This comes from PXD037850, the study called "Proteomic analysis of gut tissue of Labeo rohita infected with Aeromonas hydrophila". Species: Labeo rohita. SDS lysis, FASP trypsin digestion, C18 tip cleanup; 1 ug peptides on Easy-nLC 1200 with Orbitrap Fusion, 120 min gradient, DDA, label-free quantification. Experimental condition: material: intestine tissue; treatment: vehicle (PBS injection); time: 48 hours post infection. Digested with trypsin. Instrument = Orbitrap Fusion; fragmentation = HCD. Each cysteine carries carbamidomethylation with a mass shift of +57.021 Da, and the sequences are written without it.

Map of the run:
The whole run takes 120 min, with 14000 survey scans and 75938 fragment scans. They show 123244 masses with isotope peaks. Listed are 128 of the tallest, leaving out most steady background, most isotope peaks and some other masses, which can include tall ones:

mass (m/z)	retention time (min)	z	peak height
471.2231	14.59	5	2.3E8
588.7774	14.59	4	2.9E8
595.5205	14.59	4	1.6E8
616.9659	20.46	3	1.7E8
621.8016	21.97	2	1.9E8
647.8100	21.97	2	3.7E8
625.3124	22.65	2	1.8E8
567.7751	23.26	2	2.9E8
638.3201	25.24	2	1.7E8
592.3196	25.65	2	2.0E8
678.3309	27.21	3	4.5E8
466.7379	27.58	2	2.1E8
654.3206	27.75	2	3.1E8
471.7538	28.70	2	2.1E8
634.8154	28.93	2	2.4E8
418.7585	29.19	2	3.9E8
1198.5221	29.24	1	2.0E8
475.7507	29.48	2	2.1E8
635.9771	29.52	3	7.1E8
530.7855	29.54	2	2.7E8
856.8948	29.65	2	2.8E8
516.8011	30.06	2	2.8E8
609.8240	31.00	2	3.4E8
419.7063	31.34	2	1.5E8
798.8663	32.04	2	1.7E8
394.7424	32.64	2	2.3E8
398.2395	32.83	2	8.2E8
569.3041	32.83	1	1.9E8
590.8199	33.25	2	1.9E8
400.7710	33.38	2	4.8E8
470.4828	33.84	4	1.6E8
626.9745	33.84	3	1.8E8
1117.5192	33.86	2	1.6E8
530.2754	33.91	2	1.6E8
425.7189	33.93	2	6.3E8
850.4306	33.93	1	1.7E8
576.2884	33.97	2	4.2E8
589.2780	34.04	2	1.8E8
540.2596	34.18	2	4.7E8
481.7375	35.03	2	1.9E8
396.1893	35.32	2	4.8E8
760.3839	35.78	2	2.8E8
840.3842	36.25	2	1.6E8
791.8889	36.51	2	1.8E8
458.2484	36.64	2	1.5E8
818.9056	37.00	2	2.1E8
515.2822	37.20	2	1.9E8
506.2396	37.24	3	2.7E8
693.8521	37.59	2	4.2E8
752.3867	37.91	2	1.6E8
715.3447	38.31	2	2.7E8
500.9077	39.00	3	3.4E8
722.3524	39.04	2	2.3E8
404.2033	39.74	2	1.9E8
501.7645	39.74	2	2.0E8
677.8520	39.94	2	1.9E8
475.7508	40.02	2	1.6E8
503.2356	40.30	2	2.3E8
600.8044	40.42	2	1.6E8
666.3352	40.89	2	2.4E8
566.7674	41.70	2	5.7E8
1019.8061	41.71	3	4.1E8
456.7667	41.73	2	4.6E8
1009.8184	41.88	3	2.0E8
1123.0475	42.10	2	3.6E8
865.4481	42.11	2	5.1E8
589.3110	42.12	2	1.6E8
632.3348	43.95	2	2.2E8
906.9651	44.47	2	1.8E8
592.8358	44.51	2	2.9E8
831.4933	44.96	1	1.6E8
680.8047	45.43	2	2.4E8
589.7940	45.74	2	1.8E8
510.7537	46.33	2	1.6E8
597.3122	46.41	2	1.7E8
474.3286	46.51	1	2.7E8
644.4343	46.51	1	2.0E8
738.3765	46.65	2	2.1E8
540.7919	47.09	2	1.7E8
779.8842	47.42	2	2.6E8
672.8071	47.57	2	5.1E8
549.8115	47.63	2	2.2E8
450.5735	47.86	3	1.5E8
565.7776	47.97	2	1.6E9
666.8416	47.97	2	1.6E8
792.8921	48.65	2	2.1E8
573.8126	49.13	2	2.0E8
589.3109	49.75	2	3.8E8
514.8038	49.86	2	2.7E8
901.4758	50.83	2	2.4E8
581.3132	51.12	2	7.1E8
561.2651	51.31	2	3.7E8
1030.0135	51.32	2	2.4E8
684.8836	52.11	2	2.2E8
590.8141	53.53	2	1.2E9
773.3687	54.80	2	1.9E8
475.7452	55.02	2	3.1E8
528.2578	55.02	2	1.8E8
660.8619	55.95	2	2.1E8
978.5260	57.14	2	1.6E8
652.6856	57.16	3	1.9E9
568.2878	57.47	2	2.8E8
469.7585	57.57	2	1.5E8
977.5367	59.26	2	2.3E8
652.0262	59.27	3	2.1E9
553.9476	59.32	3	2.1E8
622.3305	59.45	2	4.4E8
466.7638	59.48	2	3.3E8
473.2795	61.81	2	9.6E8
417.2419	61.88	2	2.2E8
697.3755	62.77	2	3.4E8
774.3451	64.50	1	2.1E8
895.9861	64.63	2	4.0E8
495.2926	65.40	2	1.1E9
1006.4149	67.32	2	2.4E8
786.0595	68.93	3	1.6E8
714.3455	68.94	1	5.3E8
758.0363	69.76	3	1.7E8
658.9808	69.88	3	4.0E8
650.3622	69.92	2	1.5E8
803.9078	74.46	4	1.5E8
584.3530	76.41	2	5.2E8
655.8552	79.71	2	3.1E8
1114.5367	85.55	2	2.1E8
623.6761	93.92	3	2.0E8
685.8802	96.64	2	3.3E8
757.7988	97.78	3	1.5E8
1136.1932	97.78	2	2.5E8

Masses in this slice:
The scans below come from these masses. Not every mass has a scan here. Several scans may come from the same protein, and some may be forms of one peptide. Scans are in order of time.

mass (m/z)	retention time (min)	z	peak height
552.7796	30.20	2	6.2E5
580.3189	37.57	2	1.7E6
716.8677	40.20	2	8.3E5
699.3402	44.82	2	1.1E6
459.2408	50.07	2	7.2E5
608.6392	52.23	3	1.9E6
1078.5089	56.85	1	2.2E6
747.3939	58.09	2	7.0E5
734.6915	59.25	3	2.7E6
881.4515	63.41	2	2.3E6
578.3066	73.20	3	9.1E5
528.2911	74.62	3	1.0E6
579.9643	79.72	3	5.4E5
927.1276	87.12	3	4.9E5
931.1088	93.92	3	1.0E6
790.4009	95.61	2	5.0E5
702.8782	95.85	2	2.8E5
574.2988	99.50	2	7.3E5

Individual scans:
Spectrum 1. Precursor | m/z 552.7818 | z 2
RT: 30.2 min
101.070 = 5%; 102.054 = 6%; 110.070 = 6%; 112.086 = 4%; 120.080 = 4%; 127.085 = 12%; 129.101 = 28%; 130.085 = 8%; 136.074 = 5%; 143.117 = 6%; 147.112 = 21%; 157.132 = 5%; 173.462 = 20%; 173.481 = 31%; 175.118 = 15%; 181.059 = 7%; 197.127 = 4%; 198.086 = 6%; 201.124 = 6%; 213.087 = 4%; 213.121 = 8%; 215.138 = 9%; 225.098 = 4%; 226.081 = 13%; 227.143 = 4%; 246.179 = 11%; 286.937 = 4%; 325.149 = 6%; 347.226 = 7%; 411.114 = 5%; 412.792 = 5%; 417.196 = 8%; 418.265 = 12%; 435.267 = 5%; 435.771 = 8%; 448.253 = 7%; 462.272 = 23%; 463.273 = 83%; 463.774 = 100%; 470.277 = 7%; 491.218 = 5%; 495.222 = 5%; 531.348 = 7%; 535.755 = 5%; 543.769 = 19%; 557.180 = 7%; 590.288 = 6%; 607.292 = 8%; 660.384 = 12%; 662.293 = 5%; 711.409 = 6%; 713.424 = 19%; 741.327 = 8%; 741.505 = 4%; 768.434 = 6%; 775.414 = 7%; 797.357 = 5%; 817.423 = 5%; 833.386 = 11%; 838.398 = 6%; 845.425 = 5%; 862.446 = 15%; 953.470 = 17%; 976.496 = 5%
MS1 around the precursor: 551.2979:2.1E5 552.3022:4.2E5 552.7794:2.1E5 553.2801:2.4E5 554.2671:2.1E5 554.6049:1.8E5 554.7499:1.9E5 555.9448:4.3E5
Ranking:
1) QNSDELATVK (prob. 99%)
Protein: Spectrin beta non-erythrocytic 5 (ROHU_007267, A0A498MEI2)
Interpreted peaks: 129.101 is y_1-H2O, 147.112 is y_1, 543.769 is precursor-H2O²⁺, 862.446 is y_8, 226.081 is b_2-NH3, 418.265 is y_4, 660.384 is y_6, 246.179 is y_2, 130.085 is y_1-NH3, 775.414 is y_7, 347.226 is y_3, 557.180 is b_5-NH3, 531.348 is y_5, 102.054 is immonium E, 976.496 is y_9, 845.425 is y_8-NH3, 101.070 is a_1, 225.098 is b_2-H2O

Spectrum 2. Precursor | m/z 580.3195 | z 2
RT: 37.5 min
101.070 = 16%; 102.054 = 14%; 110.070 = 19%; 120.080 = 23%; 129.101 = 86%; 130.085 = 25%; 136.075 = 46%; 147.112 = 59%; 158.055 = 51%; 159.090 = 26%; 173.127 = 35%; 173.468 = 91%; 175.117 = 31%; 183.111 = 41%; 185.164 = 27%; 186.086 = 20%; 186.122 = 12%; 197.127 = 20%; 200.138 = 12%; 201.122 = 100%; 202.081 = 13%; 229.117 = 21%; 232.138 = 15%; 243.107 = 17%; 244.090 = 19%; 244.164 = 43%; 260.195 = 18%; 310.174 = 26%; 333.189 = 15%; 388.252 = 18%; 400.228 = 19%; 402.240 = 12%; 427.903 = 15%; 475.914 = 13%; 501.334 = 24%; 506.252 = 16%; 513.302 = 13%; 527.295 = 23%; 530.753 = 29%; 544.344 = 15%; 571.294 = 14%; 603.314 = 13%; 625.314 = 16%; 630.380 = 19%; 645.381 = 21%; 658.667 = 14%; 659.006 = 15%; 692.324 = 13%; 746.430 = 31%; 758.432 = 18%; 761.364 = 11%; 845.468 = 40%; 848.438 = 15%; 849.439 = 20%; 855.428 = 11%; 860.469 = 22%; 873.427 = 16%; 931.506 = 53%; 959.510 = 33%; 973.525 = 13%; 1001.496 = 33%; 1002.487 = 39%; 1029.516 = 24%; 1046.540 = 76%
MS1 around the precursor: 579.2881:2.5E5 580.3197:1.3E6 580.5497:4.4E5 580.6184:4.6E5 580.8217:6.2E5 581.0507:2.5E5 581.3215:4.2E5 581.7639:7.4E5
Ranking:
1) ISNSQEIQLK (prob. 99%)
Protein: Spectrin beta non-erythrocytic 5 (ROHU_007267, A0A498MEI2)
Interpreted peaks: 201.122 is b_2, 129.101 is y_1-H2O, 1046.540 is y_9, 147.112 is y_1, 183.111 is b_2-H2O, 845.468 is y_7, 173.127 is a_2, 959.510 is y_8, 130.085 is y_1-NH3, 1029.516 is y_9-NH3, 501.334 is y_4, 630.380 is y_5, 758.432 is y_6, 388.252 is y_3, 260.195 is y_2, 101.070 is immonium Q, 102.054 is immonium E

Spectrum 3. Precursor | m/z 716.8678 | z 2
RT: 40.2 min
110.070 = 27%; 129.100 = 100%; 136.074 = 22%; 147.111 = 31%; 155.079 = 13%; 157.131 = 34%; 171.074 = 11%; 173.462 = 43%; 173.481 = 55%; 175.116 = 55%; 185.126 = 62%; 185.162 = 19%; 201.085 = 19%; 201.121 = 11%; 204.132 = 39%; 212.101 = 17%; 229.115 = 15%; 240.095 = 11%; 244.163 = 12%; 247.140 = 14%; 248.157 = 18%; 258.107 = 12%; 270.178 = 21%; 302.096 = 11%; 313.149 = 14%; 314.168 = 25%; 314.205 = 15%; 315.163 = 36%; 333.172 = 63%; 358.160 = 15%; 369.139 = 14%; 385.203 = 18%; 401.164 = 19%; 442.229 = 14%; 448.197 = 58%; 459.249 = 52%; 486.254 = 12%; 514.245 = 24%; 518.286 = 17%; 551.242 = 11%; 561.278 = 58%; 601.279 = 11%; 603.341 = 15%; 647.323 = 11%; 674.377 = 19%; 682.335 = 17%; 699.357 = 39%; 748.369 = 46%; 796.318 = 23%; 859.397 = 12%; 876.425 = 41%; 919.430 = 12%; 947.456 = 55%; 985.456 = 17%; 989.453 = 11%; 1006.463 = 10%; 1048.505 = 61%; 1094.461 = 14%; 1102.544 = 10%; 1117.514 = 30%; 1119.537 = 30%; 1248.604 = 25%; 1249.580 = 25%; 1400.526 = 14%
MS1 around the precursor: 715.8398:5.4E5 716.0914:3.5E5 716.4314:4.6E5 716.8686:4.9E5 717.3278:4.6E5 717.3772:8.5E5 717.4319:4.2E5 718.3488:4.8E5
Ranking:
1) LAEATAQTETLER (prob. 99%)
Protein: Coiled-coil domain-containing protein 93 (H4Q32_008465, A0ABQ8MD73)
Interpreted peaks: 185.126 is b_2, 1048.505 is y_9, 947.456 is y_8, 175.116 is y_1, 748.369 is y_6, 876.425 is y_7, 157.131 is a_2, 1119.537 is y_10, 314.168 is b_3, 1248.604 is y_11, 385.203 is b_4, 518.286 is y_4, 859.397 is y_7-NH3, 486.254 is b_5, 647.323 is y_5, 1102.544 is y_10-NH3

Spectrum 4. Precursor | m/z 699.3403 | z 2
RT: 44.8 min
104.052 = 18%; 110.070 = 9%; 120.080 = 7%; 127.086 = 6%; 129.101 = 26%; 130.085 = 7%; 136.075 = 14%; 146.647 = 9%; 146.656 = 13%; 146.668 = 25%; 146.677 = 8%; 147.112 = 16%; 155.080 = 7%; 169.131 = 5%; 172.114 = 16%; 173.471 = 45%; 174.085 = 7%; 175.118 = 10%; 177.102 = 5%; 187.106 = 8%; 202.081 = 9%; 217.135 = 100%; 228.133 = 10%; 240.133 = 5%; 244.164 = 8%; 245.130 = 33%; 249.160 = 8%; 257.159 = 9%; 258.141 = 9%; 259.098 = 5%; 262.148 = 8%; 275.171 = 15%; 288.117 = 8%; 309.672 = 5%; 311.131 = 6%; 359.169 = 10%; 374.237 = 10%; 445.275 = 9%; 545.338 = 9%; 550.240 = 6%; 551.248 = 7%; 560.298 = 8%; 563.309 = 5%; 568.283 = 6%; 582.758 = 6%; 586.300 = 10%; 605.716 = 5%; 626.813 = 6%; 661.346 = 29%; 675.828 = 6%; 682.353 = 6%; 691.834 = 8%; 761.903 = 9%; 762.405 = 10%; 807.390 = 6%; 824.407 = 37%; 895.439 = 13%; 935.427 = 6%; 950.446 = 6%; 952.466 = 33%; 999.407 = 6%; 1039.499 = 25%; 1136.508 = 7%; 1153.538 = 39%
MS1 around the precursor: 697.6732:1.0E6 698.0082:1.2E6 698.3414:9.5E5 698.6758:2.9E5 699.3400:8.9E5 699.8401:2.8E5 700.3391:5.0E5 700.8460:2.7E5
Ranking:
1) MLNSGAYTDAVQK (prob. 99%)
Protein: Palmitoyl-protein thioesterase 1 (H4Q32_006206, A0ABQ8LQG0)
Interpreted peaks: 217.135 is a_2, 1153.538 is y_11, 824.407 is y_7, 952.466 is y_9, 245.130 is b_2, 661.346 is y_6, 129.101 is y_1-H2O, 1039.499 is y_10, 104.052 is immonium M, 147.112 is y_1, 275.171 is y_2, 136.075 is immonium Y, 895.439 is y_8, 359.169 is b_3, 228.133 is int(LN), 374.237 is y_3, 258.141 is y_2-NH3, 445.275 is y_4, 202.081 is int(NS), 257.159 is y_2-H2O, 560.298 is y_5, 288.117 is int(TDA), 1136.508 is y_11-NH3, 130.085 is y_1-NH3, 174.085 is int(NS-CO), 807.390 is y_7-NH3

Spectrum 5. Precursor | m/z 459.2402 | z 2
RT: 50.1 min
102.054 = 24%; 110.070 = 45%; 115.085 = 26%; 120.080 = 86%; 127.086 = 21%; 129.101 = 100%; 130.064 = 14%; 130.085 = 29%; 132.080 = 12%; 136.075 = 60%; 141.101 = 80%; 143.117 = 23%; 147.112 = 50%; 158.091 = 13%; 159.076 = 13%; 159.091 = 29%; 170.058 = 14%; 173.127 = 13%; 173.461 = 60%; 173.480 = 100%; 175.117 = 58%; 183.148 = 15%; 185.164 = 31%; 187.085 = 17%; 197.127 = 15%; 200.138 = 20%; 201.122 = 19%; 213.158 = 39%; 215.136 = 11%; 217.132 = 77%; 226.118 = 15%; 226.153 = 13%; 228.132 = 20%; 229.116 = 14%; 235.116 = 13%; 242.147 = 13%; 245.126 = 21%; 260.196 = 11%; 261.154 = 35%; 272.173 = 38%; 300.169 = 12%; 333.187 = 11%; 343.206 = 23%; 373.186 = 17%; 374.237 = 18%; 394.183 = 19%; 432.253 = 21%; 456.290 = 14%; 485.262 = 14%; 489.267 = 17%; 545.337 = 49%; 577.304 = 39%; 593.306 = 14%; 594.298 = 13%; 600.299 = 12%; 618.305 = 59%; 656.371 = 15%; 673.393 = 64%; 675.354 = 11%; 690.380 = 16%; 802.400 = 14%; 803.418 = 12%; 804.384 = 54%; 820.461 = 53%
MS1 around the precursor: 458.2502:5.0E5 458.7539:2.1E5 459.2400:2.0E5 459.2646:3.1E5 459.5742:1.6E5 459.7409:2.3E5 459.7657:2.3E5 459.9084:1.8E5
Ranking:
1) LWEDLNK (prob. 95%)
Protein: Spectrin beta non-erythrocytic 5 (ROHU_007267, A0A498MEI2)
Interpreted peaks: 129.101 is y_1-H2O, 618.305 is y_5, 804.384 is y_6, 147.112 is y_1, 272.173 is a_2, 261.154 is y_2, 130.085 is y_1-NH3, 159.091 is immonium W, 102.054 is immonium E, 394.183 is y_6-NH3²⁺, 374.237 is y_3, 489.267 is y_4, 600.299 is y_5-H2O, 300.169 is b_2

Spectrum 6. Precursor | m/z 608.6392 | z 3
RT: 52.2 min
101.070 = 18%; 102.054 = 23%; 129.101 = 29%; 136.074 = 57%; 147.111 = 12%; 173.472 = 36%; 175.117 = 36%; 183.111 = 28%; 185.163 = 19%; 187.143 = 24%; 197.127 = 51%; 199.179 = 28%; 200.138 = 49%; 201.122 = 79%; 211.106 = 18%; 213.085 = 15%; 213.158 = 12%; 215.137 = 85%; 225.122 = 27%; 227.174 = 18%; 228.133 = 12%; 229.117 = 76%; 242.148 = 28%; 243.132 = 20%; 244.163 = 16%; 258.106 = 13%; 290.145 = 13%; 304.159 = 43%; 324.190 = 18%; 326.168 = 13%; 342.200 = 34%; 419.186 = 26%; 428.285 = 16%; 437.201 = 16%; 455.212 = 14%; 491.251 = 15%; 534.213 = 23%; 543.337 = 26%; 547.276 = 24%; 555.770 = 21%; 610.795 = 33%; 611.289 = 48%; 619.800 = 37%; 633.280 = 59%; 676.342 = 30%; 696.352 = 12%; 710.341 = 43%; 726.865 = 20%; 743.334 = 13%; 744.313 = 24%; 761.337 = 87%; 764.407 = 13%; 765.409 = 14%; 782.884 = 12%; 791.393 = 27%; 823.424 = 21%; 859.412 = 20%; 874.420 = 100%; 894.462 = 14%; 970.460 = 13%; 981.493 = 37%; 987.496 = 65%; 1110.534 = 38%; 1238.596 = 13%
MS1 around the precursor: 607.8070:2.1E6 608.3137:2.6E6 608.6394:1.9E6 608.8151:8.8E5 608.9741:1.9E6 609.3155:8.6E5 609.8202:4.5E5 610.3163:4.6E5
Ranking:
1) ELETLQESAIYKEDR (prob. 99%)
Protein: Palmitoyl-protein thioesterase 1 (H4Q32_006206, A0ABQ8LQG0)
Interpreted peaks: 215.137 is a_2, 136.074 is immonium Y, 611.289 is y_10-NH3²⁺, 710.341 is y_5, 1110.534 is y_9, 619.800 is y_10²⁺, 981.493 is y_8, 175.117 is y_1, 610.795 is y_10-H2O²⁺, 676.342 is y_11²⁺, 225.122 is b_2-H2O, 791.393 is y_13²⁺, 419.186 is y_3, 547.276 is y_4, 102.054 is a_1, 555.770 is y_9²⁺, 823.424 is y_6, 243.132 is b_2, 726.865 is y_12²⁺, 101.070 is immonium Q, 491.251 is y_8²⁺, 455.212 is b_4-H2O, 894.462 is y_7, 1238.596 is y_10, 290.145 is y_2, 696.352 is b_6-H2O

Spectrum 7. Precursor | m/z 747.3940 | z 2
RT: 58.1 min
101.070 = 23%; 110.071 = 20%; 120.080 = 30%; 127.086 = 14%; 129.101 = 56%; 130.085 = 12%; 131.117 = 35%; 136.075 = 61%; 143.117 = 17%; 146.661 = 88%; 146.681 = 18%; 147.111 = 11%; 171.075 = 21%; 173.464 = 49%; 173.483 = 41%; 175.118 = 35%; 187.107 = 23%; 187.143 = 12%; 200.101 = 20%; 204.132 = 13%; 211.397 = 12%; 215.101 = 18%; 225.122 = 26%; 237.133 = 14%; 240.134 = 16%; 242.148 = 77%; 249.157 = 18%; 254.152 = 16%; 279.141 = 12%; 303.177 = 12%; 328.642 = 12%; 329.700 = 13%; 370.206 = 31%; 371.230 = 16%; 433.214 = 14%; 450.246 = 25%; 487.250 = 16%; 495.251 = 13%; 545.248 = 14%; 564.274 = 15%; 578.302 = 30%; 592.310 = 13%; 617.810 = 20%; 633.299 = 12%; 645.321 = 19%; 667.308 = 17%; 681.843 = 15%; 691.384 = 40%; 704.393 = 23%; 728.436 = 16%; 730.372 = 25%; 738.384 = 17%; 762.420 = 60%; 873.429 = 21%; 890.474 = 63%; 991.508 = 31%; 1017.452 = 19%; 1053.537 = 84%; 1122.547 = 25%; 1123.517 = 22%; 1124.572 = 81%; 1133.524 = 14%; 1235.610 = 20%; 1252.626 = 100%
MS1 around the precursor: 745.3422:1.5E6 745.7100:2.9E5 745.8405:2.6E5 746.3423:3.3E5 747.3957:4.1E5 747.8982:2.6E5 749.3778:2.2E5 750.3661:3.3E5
Ranking:
1) LQQAYQALQFQR (prob. 99%)
Protein: Spectrin beta non-erythrocytic 5 (ROHU_007267, A0A498MEI2)
Interpreted peaks: 1252.626 is y_10, 1053.537 is y_8, 1124.572 is y_9, 242.148 is b_2, 890.474 is y_7, 136.075 is immonium Y, 762.420 is y_6, 691.384 is y_5, 175.118 is y_1, 370.206 is b_3, 120.080 is immonium F, 578.302 is y_4, 225.122 is b_2-NH3, 450.246 is y_3, 101.070 is immonium Q, 1235.610 is y_10-NH3, 200.101 is int(QA), 738.384 is precursor-H2O²⁺, 433.214 is y_3-NH3, 303.177 is y_2

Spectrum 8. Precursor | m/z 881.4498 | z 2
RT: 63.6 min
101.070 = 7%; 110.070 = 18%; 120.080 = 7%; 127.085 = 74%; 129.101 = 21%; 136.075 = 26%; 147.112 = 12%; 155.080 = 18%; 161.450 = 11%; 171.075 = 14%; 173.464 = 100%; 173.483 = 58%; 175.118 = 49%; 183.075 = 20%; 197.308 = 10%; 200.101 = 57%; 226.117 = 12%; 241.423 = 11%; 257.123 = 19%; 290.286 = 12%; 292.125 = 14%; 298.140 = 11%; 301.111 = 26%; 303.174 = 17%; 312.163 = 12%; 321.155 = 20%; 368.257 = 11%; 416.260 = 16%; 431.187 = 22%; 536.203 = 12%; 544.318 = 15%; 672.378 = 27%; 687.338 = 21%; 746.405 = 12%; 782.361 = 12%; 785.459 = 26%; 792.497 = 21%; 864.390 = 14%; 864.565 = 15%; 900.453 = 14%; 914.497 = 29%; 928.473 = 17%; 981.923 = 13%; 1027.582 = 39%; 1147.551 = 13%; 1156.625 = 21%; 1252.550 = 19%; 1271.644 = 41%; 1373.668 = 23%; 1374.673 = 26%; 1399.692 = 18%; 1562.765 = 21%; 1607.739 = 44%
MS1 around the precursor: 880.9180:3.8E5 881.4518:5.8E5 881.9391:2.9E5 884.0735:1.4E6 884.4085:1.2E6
Ranking:
1) AQYQDELELQQLQR (prob. 90%)
Protein: Spectrin beta non-erythrocytic 5 (ROHU_007267, A0A498MEI2)
Interpreted peaks: 200.101 is b_2, 175.118 is y_1, 1271.644 is y_10, 1027.582 is y_8, 914.497 is y_7, 672.378 is y_5, 785.459 is y_6, 136.075 is immonium Y, 1562.765 is y_12, 1156.625 is y_9, 183.075 is b_2-NH3, 1399.692 is y_11, 303.174 is y_2, 416.260 is y_3, 544.318 is y_4, 101.070 is immonium Q

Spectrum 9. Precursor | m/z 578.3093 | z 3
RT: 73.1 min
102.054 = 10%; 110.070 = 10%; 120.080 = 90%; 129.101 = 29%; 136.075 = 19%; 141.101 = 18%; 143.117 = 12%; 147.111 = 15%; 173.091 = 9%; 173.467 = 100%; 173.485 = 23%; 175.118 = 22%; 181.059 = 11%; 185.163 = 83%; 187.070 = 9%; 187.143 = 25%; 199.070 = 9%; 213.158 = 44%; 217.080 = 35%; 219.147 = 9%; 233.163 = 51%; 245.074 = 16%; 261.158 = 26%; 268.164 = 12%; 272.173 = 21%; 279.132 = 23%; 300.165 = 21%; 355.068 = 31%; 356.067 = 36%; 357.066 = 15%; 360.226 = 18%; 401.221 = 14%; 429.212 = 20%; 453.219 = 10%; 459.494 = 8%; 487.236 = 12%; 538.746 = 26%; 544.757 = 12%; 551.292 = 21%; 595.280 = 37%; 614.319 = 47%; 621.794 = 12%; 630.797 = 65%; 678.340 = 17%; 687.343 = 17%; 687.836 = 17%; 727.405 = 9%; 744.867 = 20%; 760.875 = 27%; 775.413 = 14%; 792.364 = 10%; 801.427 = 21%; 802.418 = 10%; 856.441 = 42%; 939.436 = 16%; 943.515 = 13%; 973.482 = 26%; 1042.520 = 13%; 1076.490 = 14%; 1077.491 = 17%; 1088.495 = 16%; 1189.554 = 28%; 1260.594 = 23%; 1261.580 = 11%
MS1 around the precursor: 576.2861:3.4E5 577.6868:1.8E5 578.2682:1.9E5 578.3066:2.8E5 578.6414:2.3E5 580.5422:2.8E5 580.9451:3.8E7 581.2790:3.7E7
Ranking:
1) LVFLATDGDHLQFTR (prob. 90%)
Protein: Palmitoyl-protein thioesterase 1 (H4Q32_006206, A0ABQ8LQG0)
Interpreted peaks: 120.080 is immonium F, 185.163 is a_2, 630.797 is y_11²⁺, 213.158 is b_2, 595.280 is y_10²⁺, 1189.554 is y_10, 760.875 is y_13²⁺, 973.482 is y_8, 1260.594 is y_11, 175.118 is y_1, 801.427 is y_6, 551.292 is y_4, 360.226 is b_3, 678.340 is y_12-H2O²⁺, 687.343 is y_12²⁺, 1088.495 is y_9, 401.221 is y_6²⁺, 544.757 is y_9²⁺, 621.794 is y_11-H2O²⁺, 110.070 is immonium H

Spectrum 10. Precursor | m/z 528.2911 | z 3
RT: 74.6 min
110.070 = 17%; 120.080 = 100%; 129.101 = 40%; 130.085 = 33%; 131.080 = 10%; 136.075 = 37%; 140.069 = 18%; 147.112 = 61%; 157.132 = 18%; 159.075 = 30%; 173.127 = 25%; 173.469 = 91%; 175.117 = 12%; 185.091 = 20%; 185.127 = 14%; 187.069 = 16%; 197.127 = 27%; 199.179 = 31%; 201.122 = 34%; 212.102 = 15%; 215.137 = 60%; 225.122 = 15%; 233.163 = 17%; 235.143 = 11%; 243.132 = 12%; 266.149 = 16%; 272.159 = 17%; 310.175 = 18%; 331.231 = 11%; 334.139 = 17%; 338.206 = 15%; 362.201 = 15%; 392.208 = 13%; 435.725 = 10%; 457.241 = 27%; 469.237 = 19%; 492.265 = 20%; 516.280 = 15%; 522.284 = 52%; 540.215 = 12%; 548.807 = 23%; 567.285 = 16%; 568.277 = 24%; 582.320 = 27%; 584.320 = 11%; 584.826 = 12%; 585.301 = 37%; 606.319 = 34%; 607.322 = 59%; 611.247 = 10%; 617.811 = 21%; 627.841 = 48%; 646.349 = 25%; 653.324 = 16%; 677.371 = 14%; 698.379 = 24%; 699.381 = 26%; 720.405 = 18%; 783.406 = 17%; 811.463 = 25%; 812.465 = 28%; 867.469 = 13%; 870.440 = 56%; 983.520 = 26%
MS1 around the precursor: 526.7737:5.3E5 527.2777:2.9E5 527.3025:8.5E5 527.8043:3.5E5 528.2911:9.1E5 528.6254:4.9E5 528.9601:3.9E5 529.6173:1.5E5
Ranking:
1) QTVSALISHWEALK (prob. 99%)
Protein: Spectrin beta non-erythrocytic 5 (ROHU_007267, A0A498MEI2)
Interpreted peaks: 147.112 is y_1, 870.440 is y_7, 522.284 is precursor-H2O³⁺, 627.841 is y_11²⁺, 129.101 is y_1-H2O, 130.085 is y_1-NH3, 582.320 is b_6-H2O, 983.520 is y_8, 646.349 is y_5, 548.807 is y_9²⁺, 617.811 is b_11-H2O²⁺, 492.265 is y_8²⁺, 469.237 is b_5-H2O, 272.159 is int(SAL), 110.070 is immonium H, 783.406 is y_6, 653.324 is b_12-H2O²⁺, 212.102 is b_2-H2O, 677.371 is y_12²⁺, 392.208 is y_6²⁺, 584.826 is y_10²⁺+i, 540.215 is int(SHWE), 331.231 is y_3, 584.320 is y_10²⁺, 435.725 is y_7²⁺
Likely also present: ELLIQFYK, 2+, precursor 527.30. Ions: 243.132 is b_2, 310.175 is y_2, 457.241 is y_3, 585.301 is y_4, 698.379 is y_5, 811.463 is y_6

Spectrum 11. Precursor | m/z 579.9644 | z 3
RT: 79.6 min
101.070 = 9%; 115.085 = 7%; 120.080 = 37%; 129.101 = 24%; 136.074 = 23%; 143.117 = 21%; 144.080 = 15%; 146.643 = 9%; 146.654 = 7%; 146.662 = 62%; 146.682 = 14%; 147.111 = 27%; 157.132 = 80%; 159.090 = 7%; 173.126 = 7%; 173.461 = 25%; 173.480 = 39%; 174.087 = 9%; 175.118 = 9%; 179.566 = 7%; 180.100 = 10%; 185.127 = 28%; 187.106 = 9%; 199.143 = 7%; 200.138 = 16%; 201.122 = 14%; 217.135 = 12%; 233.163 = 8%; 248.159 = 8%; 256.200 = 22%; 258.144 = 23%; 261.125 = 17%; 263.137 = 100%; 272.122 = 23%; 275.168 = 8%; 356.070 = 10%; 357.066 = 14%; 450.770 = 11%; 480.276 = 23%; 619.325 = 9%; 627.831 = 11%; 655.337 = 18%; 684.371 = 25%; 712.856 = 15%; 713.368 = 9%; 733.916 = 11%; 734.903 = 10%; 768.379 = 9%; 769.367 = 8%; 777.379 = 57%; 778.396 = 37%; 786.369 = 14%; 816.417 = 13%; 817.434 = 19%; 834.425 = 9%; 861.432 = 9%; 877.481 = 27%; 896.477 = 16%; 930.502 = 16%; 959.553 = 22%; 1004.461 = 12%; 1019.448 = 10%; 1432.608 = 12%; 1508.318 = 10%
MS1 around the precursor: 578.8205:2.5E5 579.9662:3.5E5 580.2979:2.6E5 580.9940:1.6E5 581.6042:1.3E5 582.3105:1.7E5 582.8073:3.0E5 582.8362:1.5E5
Ranking:
1) ALEDNRDFLEFLQK (prob. 75%)
Protein: Spectrin beta non-erythrocytic 5 (ROHU_007267, A0A498MEI2), if the peptide is right
Interpreted peaks: 157.132 is a_2, 777.379 is y_12²⁺, 120.080 is immonium F, 185.127 is b_2, 147.111 is y_1, 129.101 is y_1-H2O, 258.144 is y_2-NH3, 655.337 is y_10²⁺, 712.856 is y_11²⁺, 101.070 is immonium Q, 275.168 is y_2

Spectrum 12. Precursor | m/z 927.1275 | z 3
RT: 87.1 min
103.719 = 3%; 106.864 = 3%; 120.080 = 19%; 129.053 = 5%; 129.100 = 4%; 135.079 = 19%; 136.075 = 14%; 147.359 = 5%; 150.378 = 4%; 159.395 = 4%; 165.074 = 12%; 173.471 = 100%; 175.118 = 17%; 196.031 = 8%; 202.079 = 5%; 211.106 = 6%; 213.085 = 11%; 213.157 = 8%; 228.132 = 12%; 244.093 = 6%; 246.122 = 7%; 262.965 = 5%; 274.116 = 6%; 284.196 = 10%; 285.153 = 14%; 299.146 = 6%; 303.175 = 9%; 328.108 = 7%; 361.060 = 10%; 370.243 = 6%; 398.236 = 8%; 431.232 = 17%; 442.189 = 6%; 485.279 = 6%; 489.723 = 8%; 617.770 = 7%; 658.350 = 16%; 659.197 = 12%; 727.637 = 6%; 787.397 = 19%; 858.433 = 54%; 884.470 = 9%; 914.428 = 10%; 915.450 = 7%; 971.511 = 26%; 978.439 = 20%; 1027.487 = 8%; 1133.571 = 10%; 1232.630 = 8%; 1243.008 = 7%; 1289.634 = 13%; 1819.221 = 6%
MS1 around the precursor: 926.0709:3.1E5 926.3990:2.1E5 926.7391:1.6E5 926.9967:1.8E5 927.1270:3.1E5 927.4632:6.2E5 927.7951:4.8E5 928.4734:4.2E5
Ranking:
1) VQGLVDTAQDFSTQGNFLAENIQQR (prob. 99%)
Protein: Spectrin beta non-erythrocytic 5 (ROHU_007267, A0A498MEI2)
Interpreted peaks: 858.433 is y_7, 971.511 is y_8, 120.080 is immonium F, 787.397 is y_6, 431.232 is y_3, 175.118 is y_1, 658.350 is y_5, 285.153 is b_3, 1289.634 is y_11, 228.132 is b_2, 303.175 is y_2, 398.236 is b_4, 1027.487 is b_10, 1232.630 is y_10, 211.106 is b_2-NH3, 370.243 is a_4

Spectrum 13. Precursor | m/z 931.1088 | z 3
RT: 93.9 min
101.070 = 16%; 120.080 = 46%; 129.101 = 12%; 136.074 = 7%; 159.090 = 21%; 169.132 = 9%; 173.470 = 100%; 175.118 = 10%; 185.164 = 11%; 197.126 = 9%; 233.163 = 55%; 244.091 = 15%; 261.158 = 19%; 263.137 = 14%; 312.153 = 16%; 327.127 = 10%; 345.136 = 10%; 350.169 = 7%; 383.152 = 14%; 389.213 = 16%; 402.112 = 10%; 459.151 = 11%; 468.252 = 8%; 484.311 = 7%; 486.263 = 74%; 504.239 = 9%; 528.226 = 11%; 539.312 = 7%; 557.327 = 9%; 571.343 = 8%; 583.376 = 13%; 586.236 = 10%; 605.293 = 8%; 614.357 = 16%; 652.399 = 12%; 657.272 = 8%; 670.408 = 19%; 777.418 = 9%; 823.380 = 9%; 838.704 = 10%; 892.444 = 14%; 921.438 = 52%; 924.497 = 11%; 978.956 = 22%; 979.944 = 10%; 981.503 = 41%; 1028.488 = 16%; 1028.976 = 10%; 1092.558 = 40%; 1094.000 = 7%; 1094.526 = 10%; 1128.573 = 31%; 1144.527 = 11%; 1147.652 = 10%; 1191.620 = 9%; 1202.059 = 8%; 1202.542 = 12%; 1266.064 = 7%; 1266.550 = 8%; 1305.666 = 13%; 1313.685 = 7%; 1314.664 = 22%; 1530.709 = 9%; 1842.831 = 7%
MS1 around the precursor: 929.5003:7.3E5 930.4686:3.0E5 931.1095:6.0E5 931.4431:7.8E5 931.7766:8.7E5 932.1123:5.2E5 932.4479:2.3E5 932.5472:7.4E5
Ranking:
1) FLQDTMVDPVDSEWFGFYKPGQGK (prob. 99%)
Protein: Palmitoyl-protein thioesterase 1 (H4Q32_006206, A0ABQ8LQG0)
Interpreted peaks: 486.263 is y_5, 233.163 is a_2, 921.438 is y_16²⁺, 120.080 is immonium F, 981.503 is y_9, 1128.573 is y_10, 1314.664 is y_11, 978.956 is y_17²⁺, 159.090 is immonium W, 261.158 is b_2, 1028.488 is y_18²⁺, 101.070 is immonium Q, 312.153 is int(VDP), 614.357 is y_6, 389.213 is b_3, 244.091 is int(QD), 129.101 is y_1-H2O, 528.226 is int(PVDSE), 924.497 is y_8, 1144.527 is y_20²⁺, 327.127 is int(QDT-H2O), 345.136 is int(QDT), 1530.709 is y_13, 823.380 is y_14²⁺, 169.132 is int(PV-CO), 777.418 is y_7, 197.126 is int(PV), 504.239 is b_4, 1202.059 is b_20²⁺, 605.293 is b_5, 1094.000 is y_19²⁺, 136.074 is immonium Y, 1266.064 is y_22²⁺

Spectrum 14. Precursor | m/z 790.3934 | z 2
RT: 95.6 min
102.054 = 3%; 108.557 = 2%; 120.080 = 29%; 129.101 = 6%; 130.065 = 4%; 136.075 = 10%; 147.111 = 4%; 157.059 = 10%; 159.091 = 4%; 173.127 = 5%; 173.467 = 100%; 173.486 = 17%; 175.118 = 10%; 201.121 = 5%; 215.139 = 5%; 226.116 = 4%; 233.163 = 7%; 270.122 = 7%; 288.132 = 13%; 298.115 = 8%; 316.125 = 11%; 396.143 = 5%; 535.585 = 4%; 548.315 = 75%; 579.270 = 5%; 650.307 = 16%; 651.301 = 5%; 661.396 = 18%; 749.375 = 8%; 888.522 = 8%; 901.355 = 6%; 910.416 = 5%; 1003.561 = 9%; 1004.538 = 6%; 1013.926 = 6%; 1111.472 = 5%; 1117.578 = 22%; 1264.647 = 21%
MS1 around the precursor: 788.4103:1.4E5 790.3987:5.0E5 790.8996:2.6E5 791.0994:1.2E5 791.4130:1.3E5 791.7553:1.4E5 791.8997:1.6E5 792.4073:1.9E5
Ranking:
1) EWFNDNLIPYLR (prob. 90%)
Protein: Palmitoyl-protein thioesterase 1 (H4Q32_006206, A0ABQ8LQG0)
Interpreted peaks: 548.315 is y_4, 120.080 is immonium F, 1117.578 is y_9, 1264.647 is y_10, 661.396 is y_5, 288.132 is a_2, 316.125 is b_2, 136.075 is immonium Y, 175.118 is y_1, 1003.561 is y_8, 298.115 is b_2-H2O, 888.522 is y_7, 159.091 is immonium W, 102.054 is a_1

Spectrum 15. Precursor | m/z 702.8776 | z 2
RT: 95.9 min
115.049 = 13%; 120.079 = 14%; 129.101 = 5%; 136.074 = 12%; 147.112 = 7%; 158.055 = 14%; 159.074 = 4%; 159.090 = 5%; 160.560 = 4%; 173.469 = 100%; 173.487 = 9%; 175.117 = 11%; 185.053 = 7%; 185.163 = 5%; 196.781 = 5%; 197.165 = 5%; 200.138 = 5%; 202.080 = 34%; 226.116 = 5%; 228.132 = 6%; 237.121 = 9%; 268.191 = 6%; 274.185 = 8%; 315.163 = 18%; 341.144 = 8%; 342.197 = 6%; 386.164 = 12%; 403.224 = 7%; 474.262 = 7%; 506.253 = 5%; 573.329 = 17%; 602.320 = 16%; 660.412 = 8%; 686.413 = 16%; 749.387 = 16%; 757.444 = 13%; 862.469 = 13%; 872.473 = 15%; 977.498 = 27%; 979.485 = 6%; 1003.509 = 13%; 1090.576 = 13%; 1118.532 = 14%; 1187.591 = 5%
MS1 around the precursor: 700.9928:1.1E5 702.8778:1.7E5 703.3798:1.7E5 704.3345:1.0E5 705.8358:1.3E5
Ranking:
1) SNLLDLFGQIER (prob. 99%)
Protein: WD repeat-containing protein 37 (ROHU_029792, A0A498LWI2)
Interpreted peaks: 202.080 is b_2, 977.498 is y_8, 315.163 is b_3, 749.387 is y_6, 602.320 is y_5, 120.079 is immonium F, 1090.576 is y_9, 862.469 is y_7, 175.117 is y_1, 185.053 is b_2-NH3, 342.197 is int(LLD)

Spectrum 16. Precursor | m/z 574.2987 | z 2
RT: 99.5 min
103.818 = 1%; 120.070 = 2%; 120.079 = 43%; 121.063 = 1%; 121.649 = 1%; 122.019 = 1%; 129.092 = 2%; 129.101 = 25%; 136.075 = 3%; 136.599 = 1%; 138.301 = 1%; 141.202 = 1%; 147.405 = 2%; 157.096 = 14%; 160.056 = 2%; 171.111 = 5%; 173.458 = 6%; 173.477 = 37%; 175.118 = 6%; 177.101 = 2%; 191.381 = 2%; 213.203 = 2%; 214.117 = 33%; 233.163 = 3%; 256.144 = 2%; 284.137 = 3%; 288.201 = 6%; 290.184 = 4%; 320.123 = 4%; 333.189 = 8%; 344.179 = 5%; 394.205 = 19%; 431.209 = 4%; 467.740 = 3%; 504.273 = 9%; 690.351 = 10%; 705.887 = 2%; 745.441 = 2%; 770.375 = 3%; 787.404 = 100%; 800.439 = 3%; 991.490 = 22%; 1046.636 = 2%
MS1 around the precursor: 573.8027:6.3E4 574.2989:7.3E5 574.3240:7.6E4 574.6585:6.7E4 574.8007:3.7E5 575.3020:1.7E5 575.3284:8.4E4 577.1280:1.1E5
Ranking: no peptide assigned

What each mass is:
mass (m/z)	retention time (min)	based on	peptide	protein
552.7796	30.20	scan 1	QNSDELATVK	Spectrin beta non-erythrocytic 5 (A0A498MEI2)
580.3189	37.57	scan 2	ISNSQEIQLK	Spectrin beta non-erythrocytic 5 (A0A498MEI2)
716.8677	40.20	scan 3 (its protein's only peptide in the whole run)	LAEATAQTETLER	Coiled-coil domain-containing protein 93 (A0ABQ8MD73) (rests on one peptide)
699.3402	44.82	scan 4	MLNSGAYTDAVQK	Palmitoyl-protein thioesterase 1 (A0ABQ8LQG0)
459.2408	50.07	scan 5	LWEDLNK	Spectrin beta non-erythrocytic 5 (A0A498MEI2)
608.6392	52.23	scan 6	ELETLQESAIYKEDR	Palmitoyl-protein thioesterase 1 (A0ABQ8LQG0)
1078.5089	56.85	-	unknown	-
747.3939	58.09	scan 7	LQQAYQALQFQR	Spectrin beta non-erythrocytic 5 (A0A498MEI2)
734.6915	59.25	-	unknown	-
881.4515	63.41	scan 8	AQYQDELELQQLQR	Spectrin beta non-erythrocytic 5 (A0A498MEI2)
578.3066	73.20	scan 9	LVFLATDGDHLQFTR	Palmitoyl-protein thioesterase 1 (A0ABQ8LQG0)
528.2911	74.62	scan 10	QTVSALISHWEALK	Spectrin beta non-erythrocytic 5 (A0A498MEI2)
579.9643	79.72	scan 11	ALEDNRDFLEFLQK (uncertain)	Spectrin beta non-erythrocytic 5 (A0A498MEI2), if the peptide is right
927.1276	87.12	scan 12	VQGLVDTAQDFSTQGNFLAENIQQR	Spectrin beta non-erythrocytic 5 (A0A498MEI2)
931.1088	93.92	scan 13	FLQDTMVDPVDSEWFGFYKPGQGK	Palmitoyl-protein thioesterase 1 (A0ABQ8LQG0)
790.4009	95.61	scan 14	EWFNDNLIPYLR	Palmitoyl-protein thioesterase 1 (A0ABQ8LQG0)
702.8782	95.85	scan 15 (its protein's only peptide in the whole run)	SNLLDLFGQIER	WD repeat-containing protein 37 (A0A498LWI2) (rests on one peptide)
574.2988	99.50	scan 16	unknown	-

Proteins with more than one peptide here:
- Scans 1, 2, 5, 7, 8, 10 and 12: 7 peptides of Spectrin beta non-erythrocytic 5 (ROHU_007267, A0A498MEI2). These scans cover residues 2145-2154, 2319-2332, 2419-2428, 2875-2886, 2935-2959, 3279-3285 and 3504-3517 of its 4061 residues. Scan 11 may belong here too.
- Scans 4, 6, 9, 13 and 14: 5 peptides of Palmitoyl-protein thioesterase 1 (H4Q32_006206, A0ABQ8LQG0). These scans cover residues 163-175, 227-265 and 277-303 of its 303 residues.